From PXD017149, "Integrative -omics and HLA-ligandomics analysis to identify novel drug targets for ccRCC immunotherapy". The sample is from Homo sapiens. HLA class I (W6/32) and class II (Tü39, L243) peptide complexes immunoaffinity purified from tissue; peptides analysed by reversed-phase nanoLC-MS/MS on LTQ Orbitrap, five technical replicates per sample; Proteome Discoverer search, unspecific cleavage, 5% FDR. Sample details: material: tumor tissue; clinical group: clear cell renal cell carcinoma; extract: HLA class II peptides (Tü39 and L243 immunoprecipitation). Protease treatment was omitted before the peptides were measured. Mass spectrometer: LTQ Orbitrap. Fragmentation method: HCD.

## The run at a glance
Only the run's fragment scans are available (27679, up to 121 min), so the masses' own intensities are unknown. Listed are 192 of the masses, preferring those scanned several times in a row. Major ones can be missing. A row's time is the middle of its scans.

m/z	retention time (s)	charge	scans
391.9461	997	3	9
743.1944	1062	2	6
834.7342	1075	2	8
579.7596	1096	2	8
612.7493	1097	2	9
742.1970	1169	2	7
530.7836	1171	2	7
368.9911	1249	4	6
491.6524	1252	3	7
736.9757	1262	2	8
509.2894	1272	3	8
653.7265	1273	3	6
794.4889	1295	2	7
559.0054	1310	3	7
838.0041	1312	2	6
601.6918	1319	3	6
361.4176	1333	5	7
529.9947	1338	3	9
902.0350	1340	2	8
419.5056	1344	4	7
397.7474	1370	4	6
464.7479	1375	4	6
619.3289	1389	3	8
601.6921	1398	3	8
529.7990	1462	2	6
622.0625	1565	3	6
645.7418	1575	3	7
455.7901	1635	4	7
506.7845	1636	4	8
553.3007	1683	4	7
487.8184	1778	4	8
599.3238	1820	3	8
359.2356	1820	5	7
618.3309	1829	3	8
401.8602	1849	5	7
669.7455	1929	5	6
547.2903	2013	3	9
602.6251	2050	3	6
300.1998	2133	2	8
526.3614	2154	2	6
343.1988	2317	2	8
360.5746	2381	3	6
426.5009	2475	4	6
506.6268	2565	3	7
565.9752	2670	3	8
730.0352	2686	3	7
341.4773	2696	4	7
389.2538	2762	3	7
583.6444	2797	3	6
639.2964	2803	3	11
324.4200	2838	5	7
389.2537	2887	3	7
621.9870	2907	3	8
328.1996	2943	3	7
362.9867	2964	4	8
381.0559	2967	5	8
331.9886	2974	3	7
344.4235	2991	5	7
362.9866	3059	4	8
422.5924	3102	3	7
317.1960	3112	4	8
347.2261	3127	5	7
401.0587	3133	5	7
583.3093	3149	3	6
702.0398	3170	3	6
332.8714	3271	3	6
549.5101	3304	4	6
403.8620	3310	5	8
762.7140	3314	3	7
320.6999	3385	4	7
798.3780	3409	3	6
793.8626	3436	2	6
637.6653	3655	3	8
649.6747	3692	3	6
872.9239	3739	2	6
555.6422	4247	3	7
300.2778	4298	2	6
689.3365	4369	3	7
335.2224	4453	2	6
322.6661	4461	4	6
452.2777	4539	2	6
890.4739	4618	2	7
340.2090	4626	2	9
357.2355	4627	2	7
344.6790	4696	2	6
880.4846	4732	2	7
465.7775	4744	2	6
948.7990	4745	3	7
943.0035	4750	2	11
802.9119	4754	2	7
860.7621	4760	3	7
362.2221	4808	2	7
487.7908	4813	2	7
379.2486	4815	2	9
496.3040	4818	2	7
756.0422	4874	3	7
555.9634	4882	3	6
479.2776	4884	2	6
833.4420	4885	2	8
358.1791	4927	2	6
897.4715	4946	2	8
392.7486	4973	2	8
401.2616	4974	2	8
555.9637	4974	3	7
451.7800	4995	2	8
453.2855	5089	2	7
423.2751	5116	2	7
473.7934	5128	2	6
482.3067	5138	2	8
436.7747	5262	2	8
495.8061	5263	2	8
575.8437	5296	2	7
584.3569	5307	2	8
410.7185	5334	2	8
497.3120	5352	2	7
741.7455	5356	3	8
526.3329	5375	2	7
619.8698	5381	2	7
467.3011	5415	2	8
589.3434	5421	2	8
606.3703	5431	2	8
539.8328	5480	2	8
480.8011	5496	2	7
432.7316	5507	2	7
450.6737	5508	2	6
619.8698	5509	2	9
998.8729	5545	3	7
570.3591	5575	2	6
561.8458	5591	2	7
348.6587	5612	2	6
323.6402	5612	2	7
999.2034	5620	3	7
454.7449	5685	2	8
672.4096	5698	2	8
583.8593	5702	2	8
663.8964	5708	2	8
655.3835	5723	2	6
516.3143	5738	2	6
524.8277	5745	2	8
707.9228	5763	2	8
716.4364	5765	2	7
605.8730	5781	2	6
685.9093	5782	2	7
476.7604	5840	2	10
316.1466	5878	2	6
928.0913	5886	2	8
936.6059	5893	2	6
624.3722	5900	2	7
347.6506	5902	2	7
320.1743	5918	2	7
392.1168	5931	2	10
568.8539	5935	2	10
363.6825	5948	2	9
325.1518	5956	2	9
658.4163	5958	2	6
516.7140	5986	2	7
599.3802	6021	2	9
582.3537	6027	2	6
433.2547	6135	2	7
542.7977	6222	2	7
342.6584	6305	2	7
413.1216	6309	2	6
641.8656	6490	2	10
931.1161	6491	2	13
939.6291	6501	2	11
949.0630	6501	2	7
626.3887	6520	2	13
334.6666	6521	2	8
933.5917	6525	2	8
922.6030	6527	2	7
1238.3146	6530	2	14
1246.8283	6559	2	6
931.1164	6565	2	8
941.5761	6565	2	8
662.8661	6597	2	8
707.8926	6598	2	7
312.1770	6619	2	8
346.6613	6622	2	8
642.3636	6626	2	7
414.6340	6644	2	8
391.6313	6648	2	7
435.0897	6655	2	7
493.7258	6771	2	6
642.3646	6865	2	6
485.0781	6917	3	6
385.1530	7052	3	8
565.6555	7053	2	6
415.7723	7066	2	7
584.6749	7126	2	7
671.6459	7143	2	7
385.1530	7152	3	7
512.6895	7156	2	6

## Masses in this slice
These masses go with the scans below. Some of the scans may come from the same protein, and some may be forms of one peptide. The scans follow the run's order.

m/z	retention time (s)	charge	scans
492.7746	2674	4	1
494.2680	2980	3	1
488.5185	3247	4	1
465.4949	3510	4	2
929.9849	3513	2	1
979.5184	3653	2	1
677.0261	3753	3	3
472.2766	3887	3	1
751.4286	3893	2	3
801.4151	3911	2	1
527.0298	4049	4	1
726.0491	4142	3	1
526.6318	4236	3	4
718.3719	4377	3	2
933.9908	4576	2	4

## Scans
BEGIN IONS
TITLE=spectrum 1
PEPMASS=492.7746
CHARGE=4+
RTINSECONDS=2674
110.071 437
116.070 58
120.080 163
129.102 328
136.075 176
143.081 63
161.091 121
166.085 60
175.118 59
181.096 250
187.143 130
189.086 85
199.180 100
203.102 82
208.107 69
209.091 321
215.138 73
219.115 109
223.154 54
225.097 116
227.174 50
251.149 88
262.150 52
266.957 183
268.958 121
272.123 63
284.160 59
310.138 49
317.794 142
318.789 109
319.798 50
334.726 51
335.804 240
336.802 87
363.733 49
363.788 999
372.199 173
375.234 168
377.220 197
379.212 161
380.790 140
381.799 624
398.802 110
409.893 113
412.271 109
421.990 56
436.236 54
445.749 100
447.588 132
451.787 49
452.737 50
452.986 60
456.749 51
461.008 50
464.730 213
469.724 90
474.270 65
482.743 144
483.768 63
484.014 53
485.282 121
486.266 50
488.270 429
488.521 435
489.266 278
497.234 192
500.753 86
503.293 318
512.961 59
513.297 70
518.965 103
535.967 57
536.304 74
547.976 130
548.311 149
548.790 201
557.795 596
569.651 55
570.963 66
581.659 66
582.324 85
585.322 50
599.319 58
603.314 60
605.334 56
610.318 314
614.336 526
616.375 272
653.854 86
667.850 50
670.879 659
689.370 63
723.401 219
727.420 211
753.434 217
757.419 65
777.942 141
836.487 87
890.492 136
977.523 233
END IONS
What each peak is: 175.118 [y1 +R]; 262.150 [y2 +S]; 375.234 [y3 +I]; 503.293 [y4 +Q]; 616.375 [y5 +L]; 753.434 [y6 +H]; 377.220 [y6^2]; 890.492 [y7 +H]; 445.749 [y7^2]; 977.523 [y8 +S]; 489.266 [y8^2]; 557.795 [y9^2 +H]; 372.199 [y9^3]; 614.336 [y10^2 +L]; 409.893 [y10^3]; 670.879 [y11^2 +I]; 447.588 [y11^3]; 727.420 [y12^2 +I]; 485.282 [y12^3]; 777.942 [y13^2 +T]; 518.965 [y13^3]; 547.976 [y14^3 +S]; 581.659 [y15^3 +T]; 569.651 [b15^3]; 486.266 [y4-17]; 548.790 [y9-18^2]; 605.334 [y10-18^2]; 208.107 [b2-18]; 209.091 [b2-17]; 310.138 [b3-17]; 497.234 [b5-18]; 610.318 [b6-18]; 723.401 [b7-18]; 836.487 [b8-18]; 599.319 [b11-18^2]; 667.850 [b12-18^2]; 488.270 [p-18^4]; 488.521 [p-17^4]; 161.091 [internal TS-28]; 187.143 [internal TI-28]; 189.086 [internal TS]; 199.180 [internal II-28]; 215.138 [internal TI]; 223.154 [internal LH-28]; 225.097 [internal HS]; 227.174 [internal II]; 251.149 [internal LH]; 110.071 [H immonium]; 548.311 [y14^3 13C]
Likeliest peptide: QPTSTIILHSHHLQISR - 0.99
Protein: Endoplasmic reticulum aminopeptidase 1 (ERAP1, Q9NZ08)

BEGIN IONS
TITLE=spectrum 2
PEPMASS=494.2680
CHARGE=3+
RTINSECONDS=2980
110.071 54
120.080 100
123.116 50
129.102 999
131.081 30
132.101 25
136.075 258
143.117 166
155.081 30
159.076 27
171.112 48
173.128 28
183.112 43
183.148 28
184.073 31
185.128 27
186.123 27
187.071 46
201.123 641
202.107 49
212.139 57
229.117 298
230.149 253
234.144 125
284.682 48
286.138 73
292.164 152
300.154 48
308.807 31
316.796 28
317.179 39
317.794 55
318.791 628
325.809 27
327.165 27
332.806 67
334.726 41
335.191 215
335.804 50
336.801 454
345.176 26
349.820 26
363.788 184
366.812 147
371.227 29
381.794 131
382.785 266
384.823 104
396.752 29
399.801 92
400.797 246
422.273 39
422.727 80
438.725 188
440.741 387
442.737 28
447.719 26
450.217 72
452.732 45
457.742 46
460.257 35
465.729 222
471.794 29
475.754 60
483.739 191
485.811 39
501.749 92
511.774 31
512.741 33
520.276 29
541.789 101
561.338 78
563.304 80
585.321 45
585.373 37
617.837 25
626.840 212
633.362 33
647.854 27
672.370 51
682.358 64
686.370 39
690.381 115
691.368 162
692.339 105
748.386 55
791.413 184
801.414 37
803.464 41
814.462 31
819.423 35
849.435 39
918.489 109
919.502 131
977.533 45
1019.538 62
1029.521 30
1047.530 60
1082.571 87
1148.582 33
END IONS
What each peak is: 234.144 [y2 +KS]; 335.191 [y3 +T]; 450.217 [y4 +D]; 563.304 [y5 +I]; 692.339 [y6 +E]; 791.413 [y7 +V]; 919.502 [y8 +K]; 460.257 [y8^2]; 1082.571 [y9 +Y]; 541.789 [y9^2]; 626.840 [y11^2 +GI]; 691.368 [y12^2 +E]; 229.117 [b2 +VE]; 286.138 [b3 +G]; 690.381 [b6 +IYK]; 918.489 [b8 +VE]; 317.179 [y3-18]; 617.837 [y11-18^2]; 682.358 [y12-18^2]; 672.370 [b6-18]; 201.123 [a2]; 300.154 [internal EGI]; 327.165 [internal DTK-18]; 345.176 [internal DTK]; 520.276 [internal YKVE]; 136.075 [Y immonium]
Likeliest peptide: VEGIYKVEIDTKS - 0.75 / VEGLYKVELDTKS - 0.25
Protein: Transthyretin (TTR, P02766)

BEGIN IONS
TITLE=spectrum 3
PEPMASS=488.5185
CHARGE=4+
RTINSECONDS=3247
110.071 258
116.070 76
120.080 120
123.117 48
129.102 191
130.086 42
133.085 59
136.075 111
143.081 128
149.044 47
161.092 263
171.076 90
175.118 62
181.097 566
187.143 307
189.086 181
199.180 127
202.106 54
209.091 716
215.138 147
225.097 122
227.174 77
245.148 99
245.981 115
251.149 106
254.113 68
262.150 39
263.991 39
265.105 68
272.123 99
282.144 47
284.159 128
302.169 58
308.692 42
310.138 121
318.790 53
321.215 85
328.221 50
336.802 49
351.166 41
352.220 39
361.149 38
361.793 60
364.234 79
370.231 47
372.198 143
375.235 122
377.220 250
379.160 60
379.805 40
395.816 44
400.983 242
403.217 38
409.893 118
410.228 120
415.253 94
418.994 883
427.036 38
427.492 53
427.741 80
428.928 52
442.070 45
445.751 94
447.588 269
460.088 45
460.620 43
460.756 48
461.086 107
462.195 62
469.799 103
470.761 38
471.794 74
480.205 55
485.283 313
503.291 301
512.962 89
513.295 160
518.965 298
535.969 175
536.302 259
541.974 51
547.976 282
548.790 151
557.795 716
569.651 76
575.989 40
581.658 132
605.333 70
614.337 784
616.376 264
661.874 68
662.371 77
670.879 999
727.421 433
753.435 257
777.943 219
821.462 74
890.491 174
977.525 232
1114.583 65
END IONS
Against scan 1, the neutral mass is about 17.02 Da lighter. Recurring here: that scan's y11^2, y11^3, y12^2, y12^3, y13^2, y13^3, y14^3 and y15^3.
What each peak is: 175.118 [y1 +R]; 262.150 [y2 +S]; 375.235 [y3 +I]; 503.291 [y4 +Q]; 616.376 [y5 +L]; 308.692 [y5^2]; 753.435 [y6 +H]; 377.220 [y6^2]; 890.491 [y7 +H]; 445.751 [y7^2]; 977.525 [y8 +S]; 1114.583 [y9 +H]; 557.795 [y9^2]; 372.198 [y9^3]; 614.337 [y10^2 +L]; 409.893 [y10^3]; 670.879 [y11^2 +I]; 447.588 [y11^3]; 727.421 [y12^2 +I]; 485.283 [y12^3]; 777.943 [y13^2 +T]; 518.965 [y13^3]; 821.462 [y14^2 +S]; 547.976 [y14^3]; 581.658 [y15^3 +T]; 460.756 [y16^4 +P]; 209.091 [b2 +[Gln->pyro-Glu]-QP]; 310.138 [b3 +T]; 548.790 [y9-18^2]; 605.333 [y10-18^2]; 661.874 [y11-18^2]; 662.371 [y11-17^2]; 379.160 [b4-18]; 480.205 [b5-18]; 181.097 [a2]; 282.144 [a3]; 161.092 [internal TS-28]; 171.076 [internal TS-18]; 187.143 [internal TI-28]; 189.086 [internal TS]; 199.180 [internal II-28]; 215.138 [internal TI]; 225.097 [internal HS]; 227.174 [internal II]; 251.149 [internal LH]; 284.159 [internal STI-18]; 302.169 [internal STI]; 328.221 [internal TII]; 364.234 [internal ILH]; 403.217 [internal TSTI]; 415.253 [internal STII]; 110.071 [H immonium]; 410.228 [y10^3 13C]
Likeliest peptide: [Gln->pyro-Glu]-QPTSTIILHSHHLQISR - 0.99
Protein: Endoplasmic reticulum aminopeptidase 1 (ERAP1, Q9NZ08)

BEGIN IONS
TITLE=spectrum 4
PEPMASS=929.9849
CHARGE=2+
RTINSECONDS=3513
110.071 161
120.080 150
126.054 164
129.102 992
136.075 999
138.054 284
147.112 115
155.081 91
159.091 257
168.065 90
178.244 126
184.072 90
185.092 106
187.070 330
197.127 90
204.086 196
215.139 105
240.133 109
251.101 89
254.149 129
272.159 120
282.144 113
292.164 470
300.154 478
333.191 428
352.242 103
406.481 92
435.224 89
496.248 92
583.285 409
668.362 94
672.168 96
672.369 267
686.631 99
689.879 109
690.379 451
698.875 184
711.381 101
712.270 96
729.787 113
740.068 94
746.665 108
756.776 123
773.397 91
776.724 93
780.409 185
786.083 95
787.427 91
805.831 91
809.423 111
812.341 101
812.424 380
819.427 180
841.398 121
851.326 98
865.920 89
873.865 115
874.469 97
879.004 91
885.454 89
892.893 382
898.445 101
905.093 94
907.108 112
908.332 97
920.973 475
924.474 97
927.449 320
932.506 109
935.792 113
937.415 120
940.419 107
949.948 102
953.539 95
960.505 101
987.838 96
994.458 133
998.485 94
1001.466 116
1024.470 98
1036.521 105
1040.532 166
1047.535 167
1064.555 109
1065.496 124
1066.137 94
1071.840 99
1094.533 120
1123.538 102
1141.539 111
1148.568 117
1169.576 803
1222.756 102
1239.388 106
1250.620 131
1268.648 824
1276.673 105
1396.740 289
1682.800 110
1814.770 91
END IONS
What each peak is: 147.112 [y1 +K]; 333.191 [y2 +W]; 496.248 [y3 +Y]; 583.285 [y4 +S]; 711.381 [y5 +K]; 812.424 [y6 +T]; 927.449 [y7 +D]; 1040.532 [y8 +I]; 1169.576 [y9 +E]; 1268.648 [y10 +V]; 1396.740 [y11 +K]; 698.875 [y11^2]; 780.409 [y12^2 +Y]; 187.070 [b2 +EG]; 300.154 [b3 +I]; 690.379 [b6 +YKV]; 819.427 [b7 +E]; 932.506 [b8 +I]; 1047.535 [b9 +D]; 1148.568 [b10 +T]; 1276.673 [b11 +K]; 129.102 [y1-18]; 282.144 [b3-18]; 672.369 [b6-18]; 272.159 [a3]; 920.973 [p-18^2]; 251.101 [internal SY]; 292.164 [internal YK]; 136.075 [Y immonium]; 159.091 [W immonium]
Likeliest peptide: EGIYKVEIDTKSYWK - 0.75 / EGLYKVELDTKSYWK - 0.25
Protein: Transthyretin (TTR, P02766)

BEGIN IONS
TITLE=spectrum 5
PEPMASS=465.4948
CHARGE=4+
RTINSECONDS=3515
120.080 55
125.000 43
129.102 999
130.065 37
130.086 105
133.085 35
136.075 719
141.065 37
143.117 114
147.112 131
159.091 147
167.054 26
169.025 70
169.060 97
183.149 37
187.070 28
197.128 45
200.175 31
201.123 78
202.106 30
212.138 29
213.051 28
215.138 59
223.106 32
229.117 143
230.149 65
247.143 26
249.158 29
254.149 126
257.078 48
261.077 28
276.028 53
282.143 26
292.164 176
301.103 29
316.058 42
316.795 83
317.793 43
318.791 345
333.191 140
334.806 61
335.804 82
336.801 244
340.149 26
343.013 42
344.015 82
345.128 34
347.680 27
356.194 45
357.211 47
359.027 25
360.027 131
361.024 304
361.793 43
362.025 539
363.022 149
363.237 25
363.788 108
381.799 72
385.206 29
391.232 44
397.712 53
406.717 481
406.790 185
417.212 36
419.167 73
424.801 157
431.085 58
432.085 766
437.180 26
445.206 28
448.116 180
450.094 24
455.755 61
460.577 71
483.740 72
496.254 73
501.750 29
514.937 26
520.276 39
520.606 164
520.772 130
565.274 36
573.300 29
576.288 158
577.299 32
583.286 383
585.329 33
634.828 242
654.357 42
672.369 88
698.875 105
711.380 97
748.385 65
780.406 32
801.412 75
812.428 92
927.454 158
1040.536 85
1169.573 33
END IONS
What each peak is: 147.112 [y1 +K]; 333.191 [y2 +W]; 496.254 [y3 +Y]; 583.286 [y4 +S]; 711.380 [y5 +K]; 356.194 [y5^2]; 812.428 [y6 +T]; 406.717 [y6^2]; 927.454 [y7 +D]; 1040.536 [y8 +I]; 520.772 [y8^2]; 1169.573 [y9 +E]; 634.828 [y10^2 +V]; 698.875 [y11^2 +K]; 780.406 [y12^2 +Y]; 520.606 [y12^3]; 187.070 [b2 +EG]; 129.102 [y1-18]; 130.086 [y1-17]; 565.274 [y4-18]; 347.680 [y5-17^2]; 397.712 [y6-18^2]; 576.288 [y9-18^2]; 169.060 [b2-18]; 282.143 [b3-18]; 445.206 [b4-18]; 573.300 [b5-18]; 672.369 [b6-18]; 801.412 [b7-18]; 357.211 [internal KVE]; 391.232 [internal YKV]; 419.167 [internal SYW-18]; 437.180 [internal SYW]; 520.276 [internal YKVE]; 136.075 [Y immonium]; 159.091 [W immonium]
Likeliest peptide: EGIYKVEIDTKSYWK - 0.75 / EGLYKVELDTKSYWK - 0.25
Protein: Transthyretin (TTR, P02766)

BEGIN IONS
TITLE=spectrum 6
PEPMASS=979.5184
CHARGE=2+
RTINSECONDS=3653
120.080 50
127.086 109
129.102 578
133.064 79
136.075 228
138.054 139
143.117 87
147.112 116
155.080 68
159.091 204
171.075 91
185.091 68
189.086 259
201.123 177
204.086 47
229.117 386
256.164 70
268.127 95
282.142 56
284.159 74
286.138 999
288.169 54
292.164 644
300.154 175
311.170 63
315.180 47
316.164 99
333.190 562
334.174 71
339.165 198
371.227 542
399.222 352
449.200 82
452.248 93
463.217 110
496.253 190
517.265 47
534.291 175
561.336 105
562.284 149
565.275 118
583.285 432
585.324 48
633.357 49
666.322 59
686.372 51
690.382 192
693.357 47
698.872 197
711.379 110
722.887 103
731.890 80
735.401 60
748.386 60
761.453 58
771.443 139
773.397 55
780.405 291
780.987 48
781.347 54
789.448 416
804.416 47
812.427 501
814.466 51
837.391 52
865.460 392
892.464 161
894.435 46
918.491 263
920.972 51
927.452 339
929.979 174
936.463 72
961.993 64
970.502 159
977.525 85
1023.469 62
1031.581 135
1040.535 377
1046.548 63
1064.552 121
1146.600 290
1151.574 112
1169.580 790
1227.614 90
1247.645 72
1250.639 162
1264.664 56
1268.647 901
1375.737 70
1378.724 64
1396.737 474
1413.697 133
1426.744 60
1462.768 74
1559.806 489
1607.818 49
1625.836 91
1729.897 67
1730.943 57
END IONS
What each peak is: 147.112 [y1 +K]; 333.190 [y2 +W]; 496.253 [y3 +Y]; 583.285 [y4 +S]; 711.379 [y5 +K]; 812.427 [y6 +T]; 927.452 [y7 +D]; 1040.535 [y8 +I]; 1169.580 [y9 +E]; 1268.647 [y10 +V]; 1396.737 [y11 +K]; 698.872 [y11^2]; 1559.806 [y12 +Y]; 780.405 [y12^2]; 1729.897 [y14 +GI]; 865.460 [y14^2]; 929.979 [y15^2 +E]; 229.117 [b2 +VE]; 286.138 [b3 +G]; 399.222 [b4 +I]; 562.284 [b5 +Y]; 690.382 [b6 +K]; 789.448 [b7 +V]; 918.491 [b8 +E]; 1031.581 [b9 +I]; 1146.600 [b10 +D]; 1247.645 [b11 +T]; 1375.737 [b12 +K]; 1462.768 [b13 +S]; 731.890 [b13^2]; 1625.836 [b14 +Y]; 129.102 [y1-18]; 315.180 [y2-18]; 316.164 [y2-17]; 565.275 [y4-18]; 1151.574 [y9-18]; 1250.639 [y10-18]; 1378.724 [y11-18]; 920.972 [y15-18^2]; 268.127 [b3-18]; 771.443 [b7-18]; 722.887 [b13-18^2]; 1607.818 [b14-18]; 804.416 [b14-18^2]; 201.123 [a2]; 371.227 [a4]; 534.291 [a5]; 761.453 [a7]; 970.502 [p-18^2]; 282.142 [internal EGI-18]; 292.164 [internal YK]; 300.154 [internal EGI]; 334.174 [internal GIY]; 463.217 [internal EGIY]; 136.075 [Y immonium]; 159.091 [W immonium]
Likeliest peptide: VEGIYKVEIDTKSYWK - 0.75 / VEGLYKVELDTKSYWK - 0.25
Protein: Transthyretin (TTR, P02766)

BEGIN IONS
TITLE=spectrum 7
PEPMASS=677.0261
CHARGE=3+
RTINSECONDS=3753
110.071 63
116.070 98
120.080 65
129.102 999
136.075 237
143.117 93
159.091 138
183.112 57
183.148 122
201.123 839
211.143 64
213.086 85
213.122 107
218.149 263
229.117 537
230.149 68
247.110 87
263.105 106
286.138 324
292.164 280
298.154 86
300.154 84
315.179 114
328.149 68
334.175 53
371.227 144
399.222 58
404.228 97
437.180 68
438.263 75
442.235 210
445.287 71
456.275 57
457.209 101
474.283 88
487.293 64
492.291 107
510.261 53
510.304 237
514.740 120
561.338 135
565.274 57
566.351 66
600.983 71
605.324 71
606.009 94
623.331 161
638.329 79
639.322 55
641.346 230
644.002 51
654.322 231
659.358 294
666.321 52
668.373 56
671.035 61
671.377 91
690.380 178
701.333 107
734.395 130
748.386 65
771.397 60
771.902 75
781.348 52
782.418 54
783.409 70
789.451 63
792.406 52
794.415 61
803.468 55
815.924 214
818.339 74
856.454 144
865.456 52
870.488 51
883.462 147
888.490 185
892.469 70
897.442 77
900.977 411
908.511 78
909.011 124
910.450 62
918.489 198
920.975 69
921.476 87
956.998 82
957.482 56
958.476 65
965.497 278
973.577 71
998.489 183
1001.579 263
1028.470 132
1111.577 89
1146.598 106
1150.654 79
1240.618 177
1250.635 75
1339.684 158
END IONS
What each peak is: 218.149 [y2 +KA]; 404.228 [y3 +W]; 654.322 [y5 +SY]; 782.418 [y6 +K]; 883.462 [y7 +T]; 442.235 [y7^2]; 998.489 [y8 +D]; 1111.577 [y9 +I]; 1240.618 [y10 +E]; 1339.684 [y11 +V]; 734.395 [y12^2 +K]; 815.924 [y13^2 +Y]; 900.977 [y15^2 +GI]; 600.983 [y15^3]; 965.497 [y16^2 +E]; 644.002 [y16^3]; 229.117 [b2 +VE]; 286.138 [b3 +G]; 399.222 [b4 +I]; 690.380 [b6 +YK]; 789.451 [b7 +V]; 918.489 [b8 +E]; 1146.598 [b10 +ID]; 865.456 [y7-18]; 892.469 [y15-17^2]; 201.123 [a2]; 371.227 [a4]; 230.149 [internal TK]; 292.164 [internal YK]; 300.154 [internal EGI]; 315.179 [internal WK]; 334.175 [internal GIY]; 437.180 [internal SYW]; 565.274 [internal KSYW]; 136.075 [Y immonium]; 159.091 [W immonium]
Likeliest peptide: VEGIYKVEIDTKSYWKA - 0.99
Protein: Transthyretin (TTR, P02766)

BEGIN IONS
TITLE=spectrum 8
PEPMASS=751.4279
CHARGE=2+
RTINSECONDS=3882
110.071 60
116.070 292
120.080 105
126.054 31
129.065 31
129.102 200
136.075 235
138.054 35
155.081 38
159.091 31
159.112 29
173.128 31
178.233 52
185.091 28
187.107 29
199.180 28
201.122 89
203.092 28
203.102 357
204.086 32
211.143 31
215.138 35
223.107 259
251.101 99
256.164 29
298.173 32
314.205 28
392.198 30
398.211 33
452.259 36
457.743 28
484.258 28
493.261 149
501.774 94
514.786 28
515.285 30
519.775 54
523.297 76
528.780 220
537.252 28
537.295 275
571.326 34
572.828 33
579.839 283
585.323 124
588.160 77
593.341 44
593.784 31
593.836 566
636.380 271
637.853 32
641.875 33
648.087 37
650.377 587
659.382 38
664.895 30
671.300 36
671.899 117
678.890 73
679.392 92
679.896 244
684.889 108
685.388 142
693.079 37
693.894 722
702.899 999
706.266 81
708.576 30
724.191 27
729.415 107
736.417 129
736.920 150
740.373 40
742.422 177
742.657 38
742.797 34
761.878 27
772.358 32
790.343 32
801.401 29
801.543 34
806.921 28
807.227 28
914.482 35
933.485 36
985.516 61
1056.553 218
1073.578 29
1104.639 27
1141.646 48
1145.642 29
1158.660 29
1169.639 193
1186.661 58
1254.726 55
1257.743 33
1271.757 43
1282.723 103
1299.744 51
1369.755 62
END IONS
What each peak is: 116.070 [y1 +P]; 203.102 [y2 +S]; 1104.639 [y10]; 679.392 [y12^2 +PR]; 398.211 [b4]; 501.774 [b9^2]; 1073.578 [b10 +A]; 537.295 [b10^2]; 1186.661 [b11 +L]; 593.836 [b11^2]; 1299.744 [b12 +L]; 650.377 [b12^2]; 693.894 [b13^2 +S]; 185.091 [y2-18]; 298.173 [y3-18]; 801.401 [b7-17]; 914.482 [b8-17]; 457.743 [b8-17^2]; 985.516 [b9-17]; 493.261 [b9-17^2]; 1056.553 [b10-17]; 528.780 [b10-17^2]; 1169.639 [b11-17]; 585.323 [b11-17^2]; 1282.723 [b12-17]; 1369.755 [b13-17]; 684.889 [b13-18^2]; 685.388 [b13-17^2]; 1271.757 [a12]; 742.422 [p-18^2]; 155.081 [internal GP]; 173.128 [internal LS-28]; 201.122 [internal LS]; 215.138 [internal TI]; 256.164 [internal IAA]; 314.205 [internal LLS]; 136.075 [Y immonium]
Likeliest peptide: SGPRRYTIAALLSP - 0.99
Protein: Transthyretin (TTR, P02766)

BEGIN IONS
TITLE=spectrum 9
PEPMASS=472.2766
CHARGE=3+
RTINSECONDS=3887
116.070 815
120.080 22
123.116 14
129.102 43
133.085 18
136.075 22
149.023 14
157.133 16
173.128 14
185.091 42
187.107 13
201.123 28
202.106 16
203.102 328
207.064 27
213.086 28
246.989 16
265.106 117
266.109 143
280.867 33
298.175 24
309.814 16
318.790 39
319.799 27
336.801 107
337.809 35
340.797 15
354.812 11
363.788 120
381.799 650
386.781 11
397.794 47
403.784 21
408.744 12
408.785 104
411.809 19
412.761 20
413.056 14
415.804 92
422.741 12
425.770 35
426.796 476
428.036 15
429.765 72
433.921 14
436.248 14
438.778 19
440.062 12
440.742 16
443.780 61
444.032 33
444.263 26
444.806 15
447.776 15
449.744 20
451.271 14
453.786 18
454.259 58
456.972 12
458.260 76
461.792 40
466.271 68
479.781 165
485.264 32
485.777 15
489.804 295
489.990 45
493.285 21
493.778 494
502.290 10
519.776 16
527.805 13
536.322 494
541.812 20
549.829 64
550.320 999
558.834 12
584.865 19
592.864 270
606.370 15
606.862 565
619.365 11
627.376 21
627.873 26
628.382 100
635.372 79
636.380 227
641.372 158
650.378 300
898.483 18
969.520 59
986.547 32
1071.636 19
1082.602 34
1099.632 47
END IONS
Relative to scan 8, this peptide measures about 87.03 Da lighter. Shared peaks include scan 8's y1 and y2. Shifted by that mass, divided by the ion's charge: that scan's b9^2 to 458.260 (b8^2 here), b10 to 986.547 (b9 here), b10^2 to 493.778 (b9^2 here), b11 to 1099.632 (b10 here), b11^2 to 550.320 (b10^2 here).
What each peak is: 116.070 [y1 +P]; 203.102 [y2 +S]; 422.741 [b7^2]; 458.260 [b8^2 +A]; 986.547 [b9 +A]; 493.778 [b9^2]; 1099.632 [b10 +L]; 550.320 [b10^2]; 606.862 [b11^2 +L]; 650.378 [b12^2 +S]; 185.091 [y2-18]; 298.175 [y3-18]; 898.483 [b8-17]; 449.744 [b8-17^2]; 969.520 [b9-17]; 485.264 [b9-17^2]; 1082.602 [b10-17]; 541.812 [b10-17^2]; 641.372 [b12-18^2]; 1071.636 [a10]; 466.271 [p-18^3]; 173.128 [internal LS-28]; 201.123 [internal LS]; 136.075 [Y immonium]
Likeliest peptide: GPRRYTIAALLSP - 0.99
Protein: Transthyretin (TTR, P02766)

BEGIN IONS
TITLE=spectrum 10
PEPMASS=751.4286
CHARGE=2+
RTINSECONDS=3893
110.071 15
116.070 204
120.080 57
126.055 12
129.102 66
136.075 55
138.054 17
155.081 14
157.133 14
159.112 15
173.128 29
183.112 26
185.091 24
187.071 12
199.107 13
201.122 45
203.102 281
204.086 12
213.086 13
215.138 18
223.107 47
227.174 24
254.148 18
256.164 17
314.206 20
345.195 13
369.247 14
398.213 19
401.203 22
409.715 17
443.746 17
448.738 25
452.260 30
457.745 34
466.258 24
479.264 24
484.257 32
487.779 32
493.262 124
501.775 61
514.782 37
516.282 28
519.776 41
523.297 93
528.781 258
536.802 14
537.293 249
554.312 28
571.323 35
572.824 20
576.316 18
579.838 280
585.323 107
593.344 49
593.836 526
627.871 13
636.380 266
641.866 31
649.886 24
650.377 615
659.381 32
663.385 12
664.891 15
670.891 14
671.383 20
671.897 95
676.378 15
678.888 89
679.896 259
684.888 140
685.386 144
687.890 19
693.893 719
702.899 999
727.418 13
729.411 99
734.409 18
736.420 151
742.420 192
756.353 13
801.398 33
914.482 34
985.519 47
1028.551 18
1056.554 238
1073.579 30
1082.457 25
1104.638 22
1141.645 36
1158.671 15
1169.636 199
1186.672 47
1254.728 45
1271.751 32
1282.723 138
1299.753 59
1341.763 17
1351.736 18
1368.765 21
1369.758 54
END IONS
The same precursor as scan 8 and at about the same time. The peaks in common include scan 8's b11, b11^2, b12, b12^2, b13^2, y1, y2 and y10.
What each peak is: 116.070 [y1 +P]; 203.102 [y2 +S]; 1104.638 [y10]; 398.213 [b4]; 554.312 [b5 +R]; 409.715 [b7^2 +YT]; 466.258 [b8^2 +I]; 501.775 [b9^2 +A]; 1073.579 [b10 +A]; 537.293 [b10^2]; 1186.672 [b11 +L]; 593.836 [b11^2]; 1299.753 [b12 +L]; 650.377 [b12^2]; 693.893 [b13^2 +S]; 185.091 [y2-18]; 670.891 [y12-17^2]; 801.398 [b7-17]; 401.203 [b7-17^2]; 914.482 [b8-17]; 457.745 [b8-17^2]; 985.519 [b9-17]; 493.262 [b9-17^2]; 1056.554 [b10-17]; 528.781 [b10-17^2]; 1169.636 [b11-17]; 585.323 [b11-17^2]; 1282.723 [b12-17]; 641.866 [b12-17^2]; 1368.765 [b13-18]; 1369.758 [b13-17]; 684.888 [b13-18^2]; 685.386 [b13-17^2]; 1158.671 [a11]; 1271.751 [a12]; 742.420 [p-18^2]; 155.081 [internal GP]; 173.128 [internal LS-28]; 183.112 [internal LS-18]; 201.122 [internal LS]; 215.138 [internal TI]; 227.174 [internal LL]; 256.164 [internal IAA]; 314.206 [internal LLS]; 369.247 [internal IAAL]; 136.075 [Y immonium]
Likeliest peptide: SGPRRYTIAALLSP - 0.99
Protein: Transthyretin (TTR, P02766)

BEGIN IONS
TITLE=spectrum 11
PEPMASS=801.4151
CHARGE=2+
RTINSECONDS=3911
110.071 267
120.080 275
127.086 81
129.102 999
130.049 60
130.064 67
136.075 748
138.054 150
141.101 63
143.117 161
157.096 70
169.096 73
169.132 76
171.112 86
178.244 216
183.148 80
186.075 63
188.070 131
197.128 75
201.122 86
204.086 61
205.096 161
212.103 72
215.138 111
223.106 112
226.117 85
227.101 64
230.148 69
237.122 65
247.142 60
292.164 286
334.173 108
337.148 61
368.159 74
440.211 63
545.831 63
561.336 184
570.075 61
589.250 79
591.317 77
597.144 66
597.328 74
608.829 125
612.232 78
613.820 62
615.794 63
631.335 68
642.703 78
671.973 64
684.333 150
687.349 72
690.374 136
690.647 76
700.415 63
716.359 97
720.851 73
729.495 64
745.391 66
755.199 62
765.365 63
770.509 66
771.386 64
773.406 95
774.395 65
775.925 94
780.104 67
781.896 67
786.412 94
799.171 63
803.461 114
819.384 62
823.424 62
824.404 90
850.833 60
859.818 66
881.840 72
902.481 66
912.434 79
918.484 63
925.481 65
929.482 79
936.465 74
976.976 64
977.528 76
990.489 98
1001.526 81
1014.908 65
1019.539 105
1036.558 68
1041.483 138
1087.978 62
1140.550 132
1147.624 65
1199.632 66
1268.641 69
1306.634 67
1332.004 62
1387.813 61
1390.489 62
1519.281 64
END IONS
What each peak is: 205.096 [y1 +W]; 368.159 [y2 +Y]; 684.333 [y5 +TKS]; 912.434 [y7 +ID]; 1041.483 [y8 +E]; 1140.550 [y9 +V]; 1268.641 [y10 +K]; 716.359 [y11^2 +Y]; 171.112 [b2 +GI]; 334.173 [b3 +Y]; 561.336 [b5 +KV]; 690.374 [b6 +E]; 803.461 [b7 +I]; 918.484 [b8 +D]; 1019.539 [b9 +T]; 1147.624 [b10 +K]; 1001.526 [b9-18]; 608.829 [b11-18^2]; 143.117 [a2]; 136.075 [Y immonium]
Likeliest peptide: GIYKVEIDTKSYW - 0.75 / GLYKVELDTKSYW - 0.25
Protein: Transthyretin (TTR, P02766)

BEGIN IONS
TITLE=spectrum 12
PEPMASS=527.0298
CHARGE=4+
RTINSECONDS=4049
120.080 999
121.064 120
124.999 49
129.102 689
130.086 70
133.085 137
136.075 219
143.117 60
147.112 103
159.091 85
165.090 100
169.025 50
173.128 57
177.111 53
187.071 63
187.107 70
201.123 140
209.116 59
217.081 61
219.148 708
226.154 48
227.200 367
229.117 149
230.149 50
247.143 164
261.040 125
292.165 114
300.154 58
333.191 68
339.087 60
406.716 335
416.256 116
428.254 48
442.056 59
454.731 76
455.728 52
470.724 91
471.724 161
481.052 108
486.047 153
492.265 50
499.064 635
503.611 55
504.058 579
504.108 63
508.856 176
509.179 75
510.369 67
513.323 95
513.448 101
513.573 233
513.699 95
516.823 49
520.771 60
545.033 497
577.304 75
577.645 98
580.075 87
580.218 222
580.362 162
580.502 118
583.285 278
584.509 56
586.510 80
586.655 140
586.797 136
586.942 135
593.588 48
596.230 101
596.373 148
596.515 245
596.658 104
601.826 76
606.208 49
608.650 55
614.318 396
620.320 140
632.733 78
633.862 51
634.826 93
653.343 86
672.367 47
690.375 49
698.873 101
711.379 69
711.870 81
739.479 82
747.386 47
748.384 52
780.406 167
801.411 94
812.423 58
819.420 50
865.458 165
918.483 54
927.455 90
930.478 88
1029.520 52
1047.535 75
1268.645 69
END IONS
What each peak is: 147.112 [y1 +K]; 333.191 [y2 +W]; 583.285 [y4 +SY]; 711.379 [y5 +K]; 812.423 [y6 +T]; 406.716 [y6^2]; 927.455 [y7 +D]; 520.771 [y8^2 +I]; 1268.645 [y10 +VE]; 634.826 [y10^2]; 698.873 [y11^2 +K]; 780.406 [y12^2 +Y]; 865.458 [y14^2 +GI]; 577.304 [y14^3]; 620.320 [y15^3 +E]; 653.343 [y16^3 +V]; 247.143 [b2 +FV]; 129.102 [y1-18]; 130.086 [y1-17]; 219.148 [a2]; 300.154 [internal EGI]; 120.080 [F immonium]; 136.075 [Y immonium]; 159.091 [W immonium]
Likeliest peptide: FVEGIYKVEIDTKSYWK - 0.75 / FVEGLYKVELDTKSYWK - 0.25
Protein: Transthyretin (TTR, P02766)

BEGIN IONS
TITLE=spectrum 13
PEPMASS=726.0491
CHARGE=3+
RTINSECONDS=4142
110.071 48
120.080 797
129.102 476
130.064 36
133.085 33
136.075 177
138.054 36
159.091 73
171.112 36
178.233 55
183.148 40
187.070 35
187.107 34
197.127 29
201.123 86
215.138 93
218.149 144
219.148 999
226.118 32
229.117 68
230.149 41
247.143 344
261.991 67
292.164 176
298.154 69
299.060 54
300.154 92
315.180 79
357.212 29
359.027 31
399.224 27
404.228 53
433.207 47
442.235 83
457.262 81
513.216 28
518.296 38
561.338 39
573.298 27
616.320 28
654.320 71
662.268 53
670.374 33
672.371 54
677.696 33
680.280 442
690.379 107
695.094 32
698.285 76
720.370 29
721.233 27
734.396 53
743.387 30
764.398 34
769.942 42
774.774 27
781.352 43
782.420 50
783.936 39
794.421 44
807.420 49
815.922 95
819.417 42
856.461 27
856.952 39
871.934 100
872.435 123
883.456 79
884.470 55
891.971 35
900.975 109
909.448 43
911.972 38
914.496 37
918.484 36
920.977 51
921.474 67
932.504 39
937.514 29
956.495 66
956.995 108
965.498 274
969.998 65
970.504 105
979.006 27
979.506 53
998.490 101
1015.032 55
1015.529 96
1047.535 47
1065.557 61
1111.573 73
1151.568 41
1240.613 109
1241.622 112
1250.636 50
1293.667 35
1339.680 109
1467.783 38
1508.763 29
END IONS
Against scan 7, the neutral mass is about 147.07 Da heavier. The peaks in common include scan 7's y8, y9, y10, y11, y12^2, y13^2, y15^2 and y16^2. Shifted by that mass: that scan's b3 to 433.207 (b4 here), b8 to 1065.557 (b9 here), b10 to 1293.667 (b11 here).
What each peak is: 218.149 [y2 +KA]; 404.228 [y3 +W]; 654.320 [y5 +SY]; 782.420 [y6 +K]; 883.456 [y7 +T]; 442.235 [y7^2]; 998.490 [y8 +D]; 1111.573 [y9 +I]; 1240.613 [y10 +E]; 1339.680 [y11 +V]; 1467.783 [y12 +K]; 734.396 [y12^2]; 815.922 [y13^2 +Y]; 900.975 [y15^2 +GI]; 965.498 [y16^2 +E]; 1015.032 [y17^2 +V]; 247.143 [b2 +FV]; 433.207 [b4 +EG]; 1065.557 [b9]; 1293.667 [b11 +ID]; 201.123 [y2-17]; 764.398 [y6-18]; 807.420 [y13-17^2]; 891.971 [y15-18^2]; 956.495 [y16-18^2]; 956.995 [y16-17^2]; 1047.535 [b9-18]; 219.148 [a2]; 720.370 [p-17^3]; 171.112 [internal GI]; 187.070 [internal EG]; 229.117 [internal VE]; 230.149 [internal TK]; 292.164 [internal YK]; 300.154 [internal EGI]; 315.180 [internal WK]; 357.212 [internal KVE]; 399.224 [internal VEGI]; 120.080 [F immonium]; 136.075 [Y immonium]; 159.091 [W immonium]; 1015.529 [y17^2 13C]; 1241.622 [y10 13C]
Likeliest peptide: FVEGIYKVEIDTKSYWKA - 0.99
Protein: Transthyretin (TTR, P02766)

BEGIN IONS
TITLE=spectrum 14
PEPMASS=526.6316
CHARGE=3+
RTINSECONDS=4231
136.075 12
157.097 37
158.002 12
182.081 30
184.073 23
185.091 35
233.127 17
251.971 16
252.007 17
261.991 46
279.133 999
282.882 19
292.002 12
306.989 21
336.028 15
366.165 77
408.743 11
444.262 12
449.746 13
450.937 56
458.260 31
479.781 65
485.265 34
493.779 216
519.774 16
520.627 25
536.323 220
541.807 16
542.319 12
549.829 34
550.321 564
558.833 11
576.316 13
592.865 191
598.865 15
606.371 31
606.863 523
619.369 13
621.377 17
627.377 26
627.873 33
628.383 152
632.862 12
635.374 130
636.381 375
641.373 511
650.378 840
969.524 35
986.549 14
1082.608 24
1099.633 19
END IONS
Against scan 9, this peptide measures about 163.07 Da heavier. Recurring here: that scan's b8^2, b9, b9^2, b10, b10^2, b11^2 and b12^2. Shifted by that mass: that scan's y1 to 279.133 (y2 here), y2 to 366.165 (y3 here).
What each peak is: 182.081 [y1 +Y]; 279.133 [y2 +P]; 366.165 [y3 +S]; 458.260 [b8^2]; 986.549 [b9 +A]; 493.779 [b9^2]; 1099.633 [b10 +L]; 550.321 [b10^2]; 606.863 [b11^2 +L]; 650.378 [b12^2 +S]; 449.746 [b8-17^2]; 969.524 [b9-17]; 485.265 [b9-17^2]; 1082.608 [b10-17]; 541.807 [b10-17^2]; 641.373 [b12-18^2]; 520.627 [p-18^3]; 157.097 [internal SP-28]; 185.091 [internal SP]; 136.075 [Y immonium]
Likeliest peptide: GPRRYTIAALLSPY - 0.90
Protein: Transthyretin (TTR, P02766)

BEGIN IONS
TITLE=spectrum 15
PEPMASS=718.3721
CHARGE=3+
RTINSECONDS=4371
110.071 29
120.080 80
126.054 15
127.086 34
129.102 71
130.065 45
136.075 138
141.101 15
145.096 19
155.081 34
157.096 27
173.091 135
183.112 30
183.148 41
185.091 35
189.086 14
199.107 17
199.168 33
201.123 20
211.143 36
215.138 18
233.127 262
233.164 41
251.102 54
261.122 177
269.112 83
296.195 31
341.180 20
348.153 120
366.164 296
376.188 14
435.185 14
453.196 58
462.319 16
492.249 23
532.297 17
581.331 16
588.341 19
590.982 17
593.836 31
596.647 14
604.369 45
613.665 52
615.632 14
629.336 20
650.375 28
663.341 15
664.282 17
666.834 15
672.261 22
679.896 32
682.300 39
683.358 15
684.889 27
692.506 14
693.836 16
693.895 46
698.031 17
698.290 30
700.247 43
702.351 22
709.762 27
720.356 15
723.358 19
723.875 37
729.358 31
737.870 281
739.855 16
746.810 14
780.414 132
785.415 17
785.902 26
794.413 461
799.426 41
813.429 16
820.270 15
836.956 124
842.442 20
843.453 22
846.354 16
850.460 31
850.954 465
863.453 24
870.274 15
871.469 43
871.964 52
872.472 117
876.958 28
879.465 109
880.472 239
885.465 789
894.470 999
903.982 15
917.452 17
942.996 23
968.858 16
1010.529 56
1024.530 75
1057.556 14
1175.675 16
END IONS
What each peak is: 269.112 [y2 +YS]; 366.164 [y3 +P]; 453.196 [y4 +S]; 173.091 [b2 +TA]; 666.834 [b12^2]; 702.351 [b13^2 +A]; 737.870 [b14^2 +A]; 794.413 [b15^2 +L]; 850.954 [b16^2 +L]; 894.470 [b17^2 +S]; 942.996 [b18^2 +P]; 1024.530 [b19^2 +Y]; 251.102 [y2-18]; 348.153 [y3-18]; 435.185 [y4-18]; 155.081 [b2-18]; 693.836 [b13-17^2]; 729.358 [b14-17^2]; 785.902 [b15-17^2]; 842.442 [b16-17^2]; 885.465 [b17-18^2]; 145.096 [a2]; 157.096 [internal SP-28]; 183.112 [internal LS-18]; 185.091 [internal SP]; 201.123 [internal LS]; 215.138 [internal TI]; 233.127 [internal PY-28]; 261.122 [internal PY]; 136.075 [Y immonium]
Likeliest peptide: TANDSGPRRYTIAALLSPYS - 0.90
Protein: Transthyretin (TTR, P02766)

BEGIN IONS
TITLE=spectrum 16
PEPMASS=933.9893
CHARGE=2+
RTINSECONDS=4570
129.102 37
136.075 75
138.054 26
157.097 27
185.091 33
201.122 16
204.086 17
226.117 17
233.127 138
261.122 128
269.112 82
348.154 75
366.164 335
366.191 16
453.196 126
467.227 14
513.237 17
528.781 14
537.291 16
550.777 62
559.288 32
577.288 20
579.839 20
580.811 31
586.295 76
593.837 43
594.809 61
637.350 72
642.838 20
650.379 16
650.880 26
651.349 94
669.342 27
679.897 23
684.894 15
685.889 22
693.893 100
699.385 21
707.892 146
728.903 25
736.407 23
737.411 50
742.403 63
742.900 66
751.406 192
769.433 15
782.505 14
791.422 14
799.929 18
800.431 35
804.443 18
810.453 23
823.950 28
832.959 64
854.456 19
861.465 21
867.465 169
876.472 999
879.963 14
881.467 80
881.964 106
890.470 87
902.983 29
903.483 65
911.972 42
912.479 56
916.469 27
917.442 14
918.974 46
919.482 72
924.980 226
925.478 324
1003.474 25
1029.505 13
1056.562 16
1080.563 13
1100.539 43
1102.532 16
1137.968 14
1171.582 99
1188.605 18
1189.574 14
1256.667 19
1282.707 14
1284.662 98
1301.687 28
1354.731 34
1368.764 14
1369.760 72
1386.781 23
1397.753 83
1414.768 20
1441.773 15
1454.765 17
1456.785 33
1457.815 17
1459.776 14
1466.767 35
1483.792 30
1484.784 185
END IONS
Relative to scan 15, this peptide measures about 286.13 Da lighter. Shared peaks include scan 15's y2, y3 and y4. Moved by the same mass, divided by the ion's charge: that scan's b13^2 to 559.288 (b10^2 here), b14^2 to 594.809 (b11^2 here), b15^2 to 651.349 (b12^2 here), b16^2 to 707.892 (b13^2 here), b17^2 to 751.406 (b14^2 here).
What each peak is: 269.112 [y2 +YS]; 366.164 [y3 +P]; 453.196 [y4 +S]; 1354.731 [y12]; 804.443 [y14^2 +PR]; 832.959 [y15^2 +G]; 876.472 [y16^2 +S]; 513.237 [b5]; 669.342 [b6 +R]; 467.227 [b8^2 +YT]; 559.288 [b10^2 +IA]; 1188.605 [b11 +A]; 594.809 [b11^2]; 1301.687 [b12 +L]; 651.349 [b12^2]; 1414.768 [b13 +L]; 707.892 [b13^2]; 751.406 [b14^2 +S]; 799.929 [b15^2 +P]; 881.467 [b16^2 +Y]; 348.154 [y3-18]; 823.950 [y15-18^2]; 867.465 [y16-18^2]; 1029.505 [b9-17]; 1100.539 [b10-17]; 550.777 [b10-17^2]; 1171.582 [b11-17]; 586.295 [b11-17^2]; 1284.662 [b12-17]; 642.838 [b12-17^2]; 1397.753 [b13-17]; 699.385 [b13-17^2]; 1483.792 [b14-18]; 1484.784 [b14-17]; 742.403 [b14-18^2]; 742.900 [b14-17^2]; 791.422 [b15-17^2]; 1386.781 [a13]; 924.980 [p-18^2]; 925.478 [p-17^2]; 157.097 [internal SP-28]; 185.091 [internal SP]; 201.122 [internal LS]; 233.127 [internal PY-28]; 261.122 [internal PY]; 136.075 [Y immonium]; 881.964 [b16^2 13C]
Likeliest peptide: DSGPRRYTIAALLSPYS - 0.99
Protein: Transthyretin (TTR, P02766)

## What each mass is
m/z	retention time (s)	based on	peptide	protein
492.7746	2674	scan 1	QPTSTIILHSHHLQISR	ERAP1
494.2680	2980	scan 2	VEGIYKVEIDTKS (I or L uncertain)	TTR
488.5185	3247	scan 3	[Gln->pyro-Glu]-QPTSTIILHSHHLQISR	ERAP1
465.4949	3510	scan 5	EGIYKVEIDTKSYWK (I or L uncertain)	TTR
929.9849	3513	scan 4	EGIYKVEIDTKSYWK (I or L uncertain)	TTR
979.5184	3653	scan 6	VEGIYKVEIDTKSYWK (I or L uncertain)	TTR
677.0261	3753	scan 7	VEGIYKVEIDTKSYWKA	TTR
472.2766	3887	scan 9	GPRRYTIAALLSP	TTR
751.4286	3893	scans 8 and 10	SGPRRYTIAALLSP	TTR
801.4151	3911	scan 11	GIYKVEIDTKSYW (I or L uncertain)	TTR
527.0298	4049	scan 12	FVEGIYKVEIDTKSYWK (I or L uncertain)	TTR
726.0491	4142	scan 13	FVEGIYKVEIDTKSYWKA	TTR
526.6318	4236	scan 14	GPRRYTIAALLSPY	TTR
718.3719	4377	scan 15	TANDSGPRRYTIAALLSPYS	TTR
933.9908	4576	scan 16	DSGPRRYTIAALLSPYS	TTR

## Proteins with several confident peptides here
- Scans 2, 4, 5, 6, 7, 8, 9, 10, 11, 12, 13, 14, 15 and 16: 12 peptides of Transthyretin (TTR, P02766). These scans cover residues 84-101 and 116-135 of its 147 residues.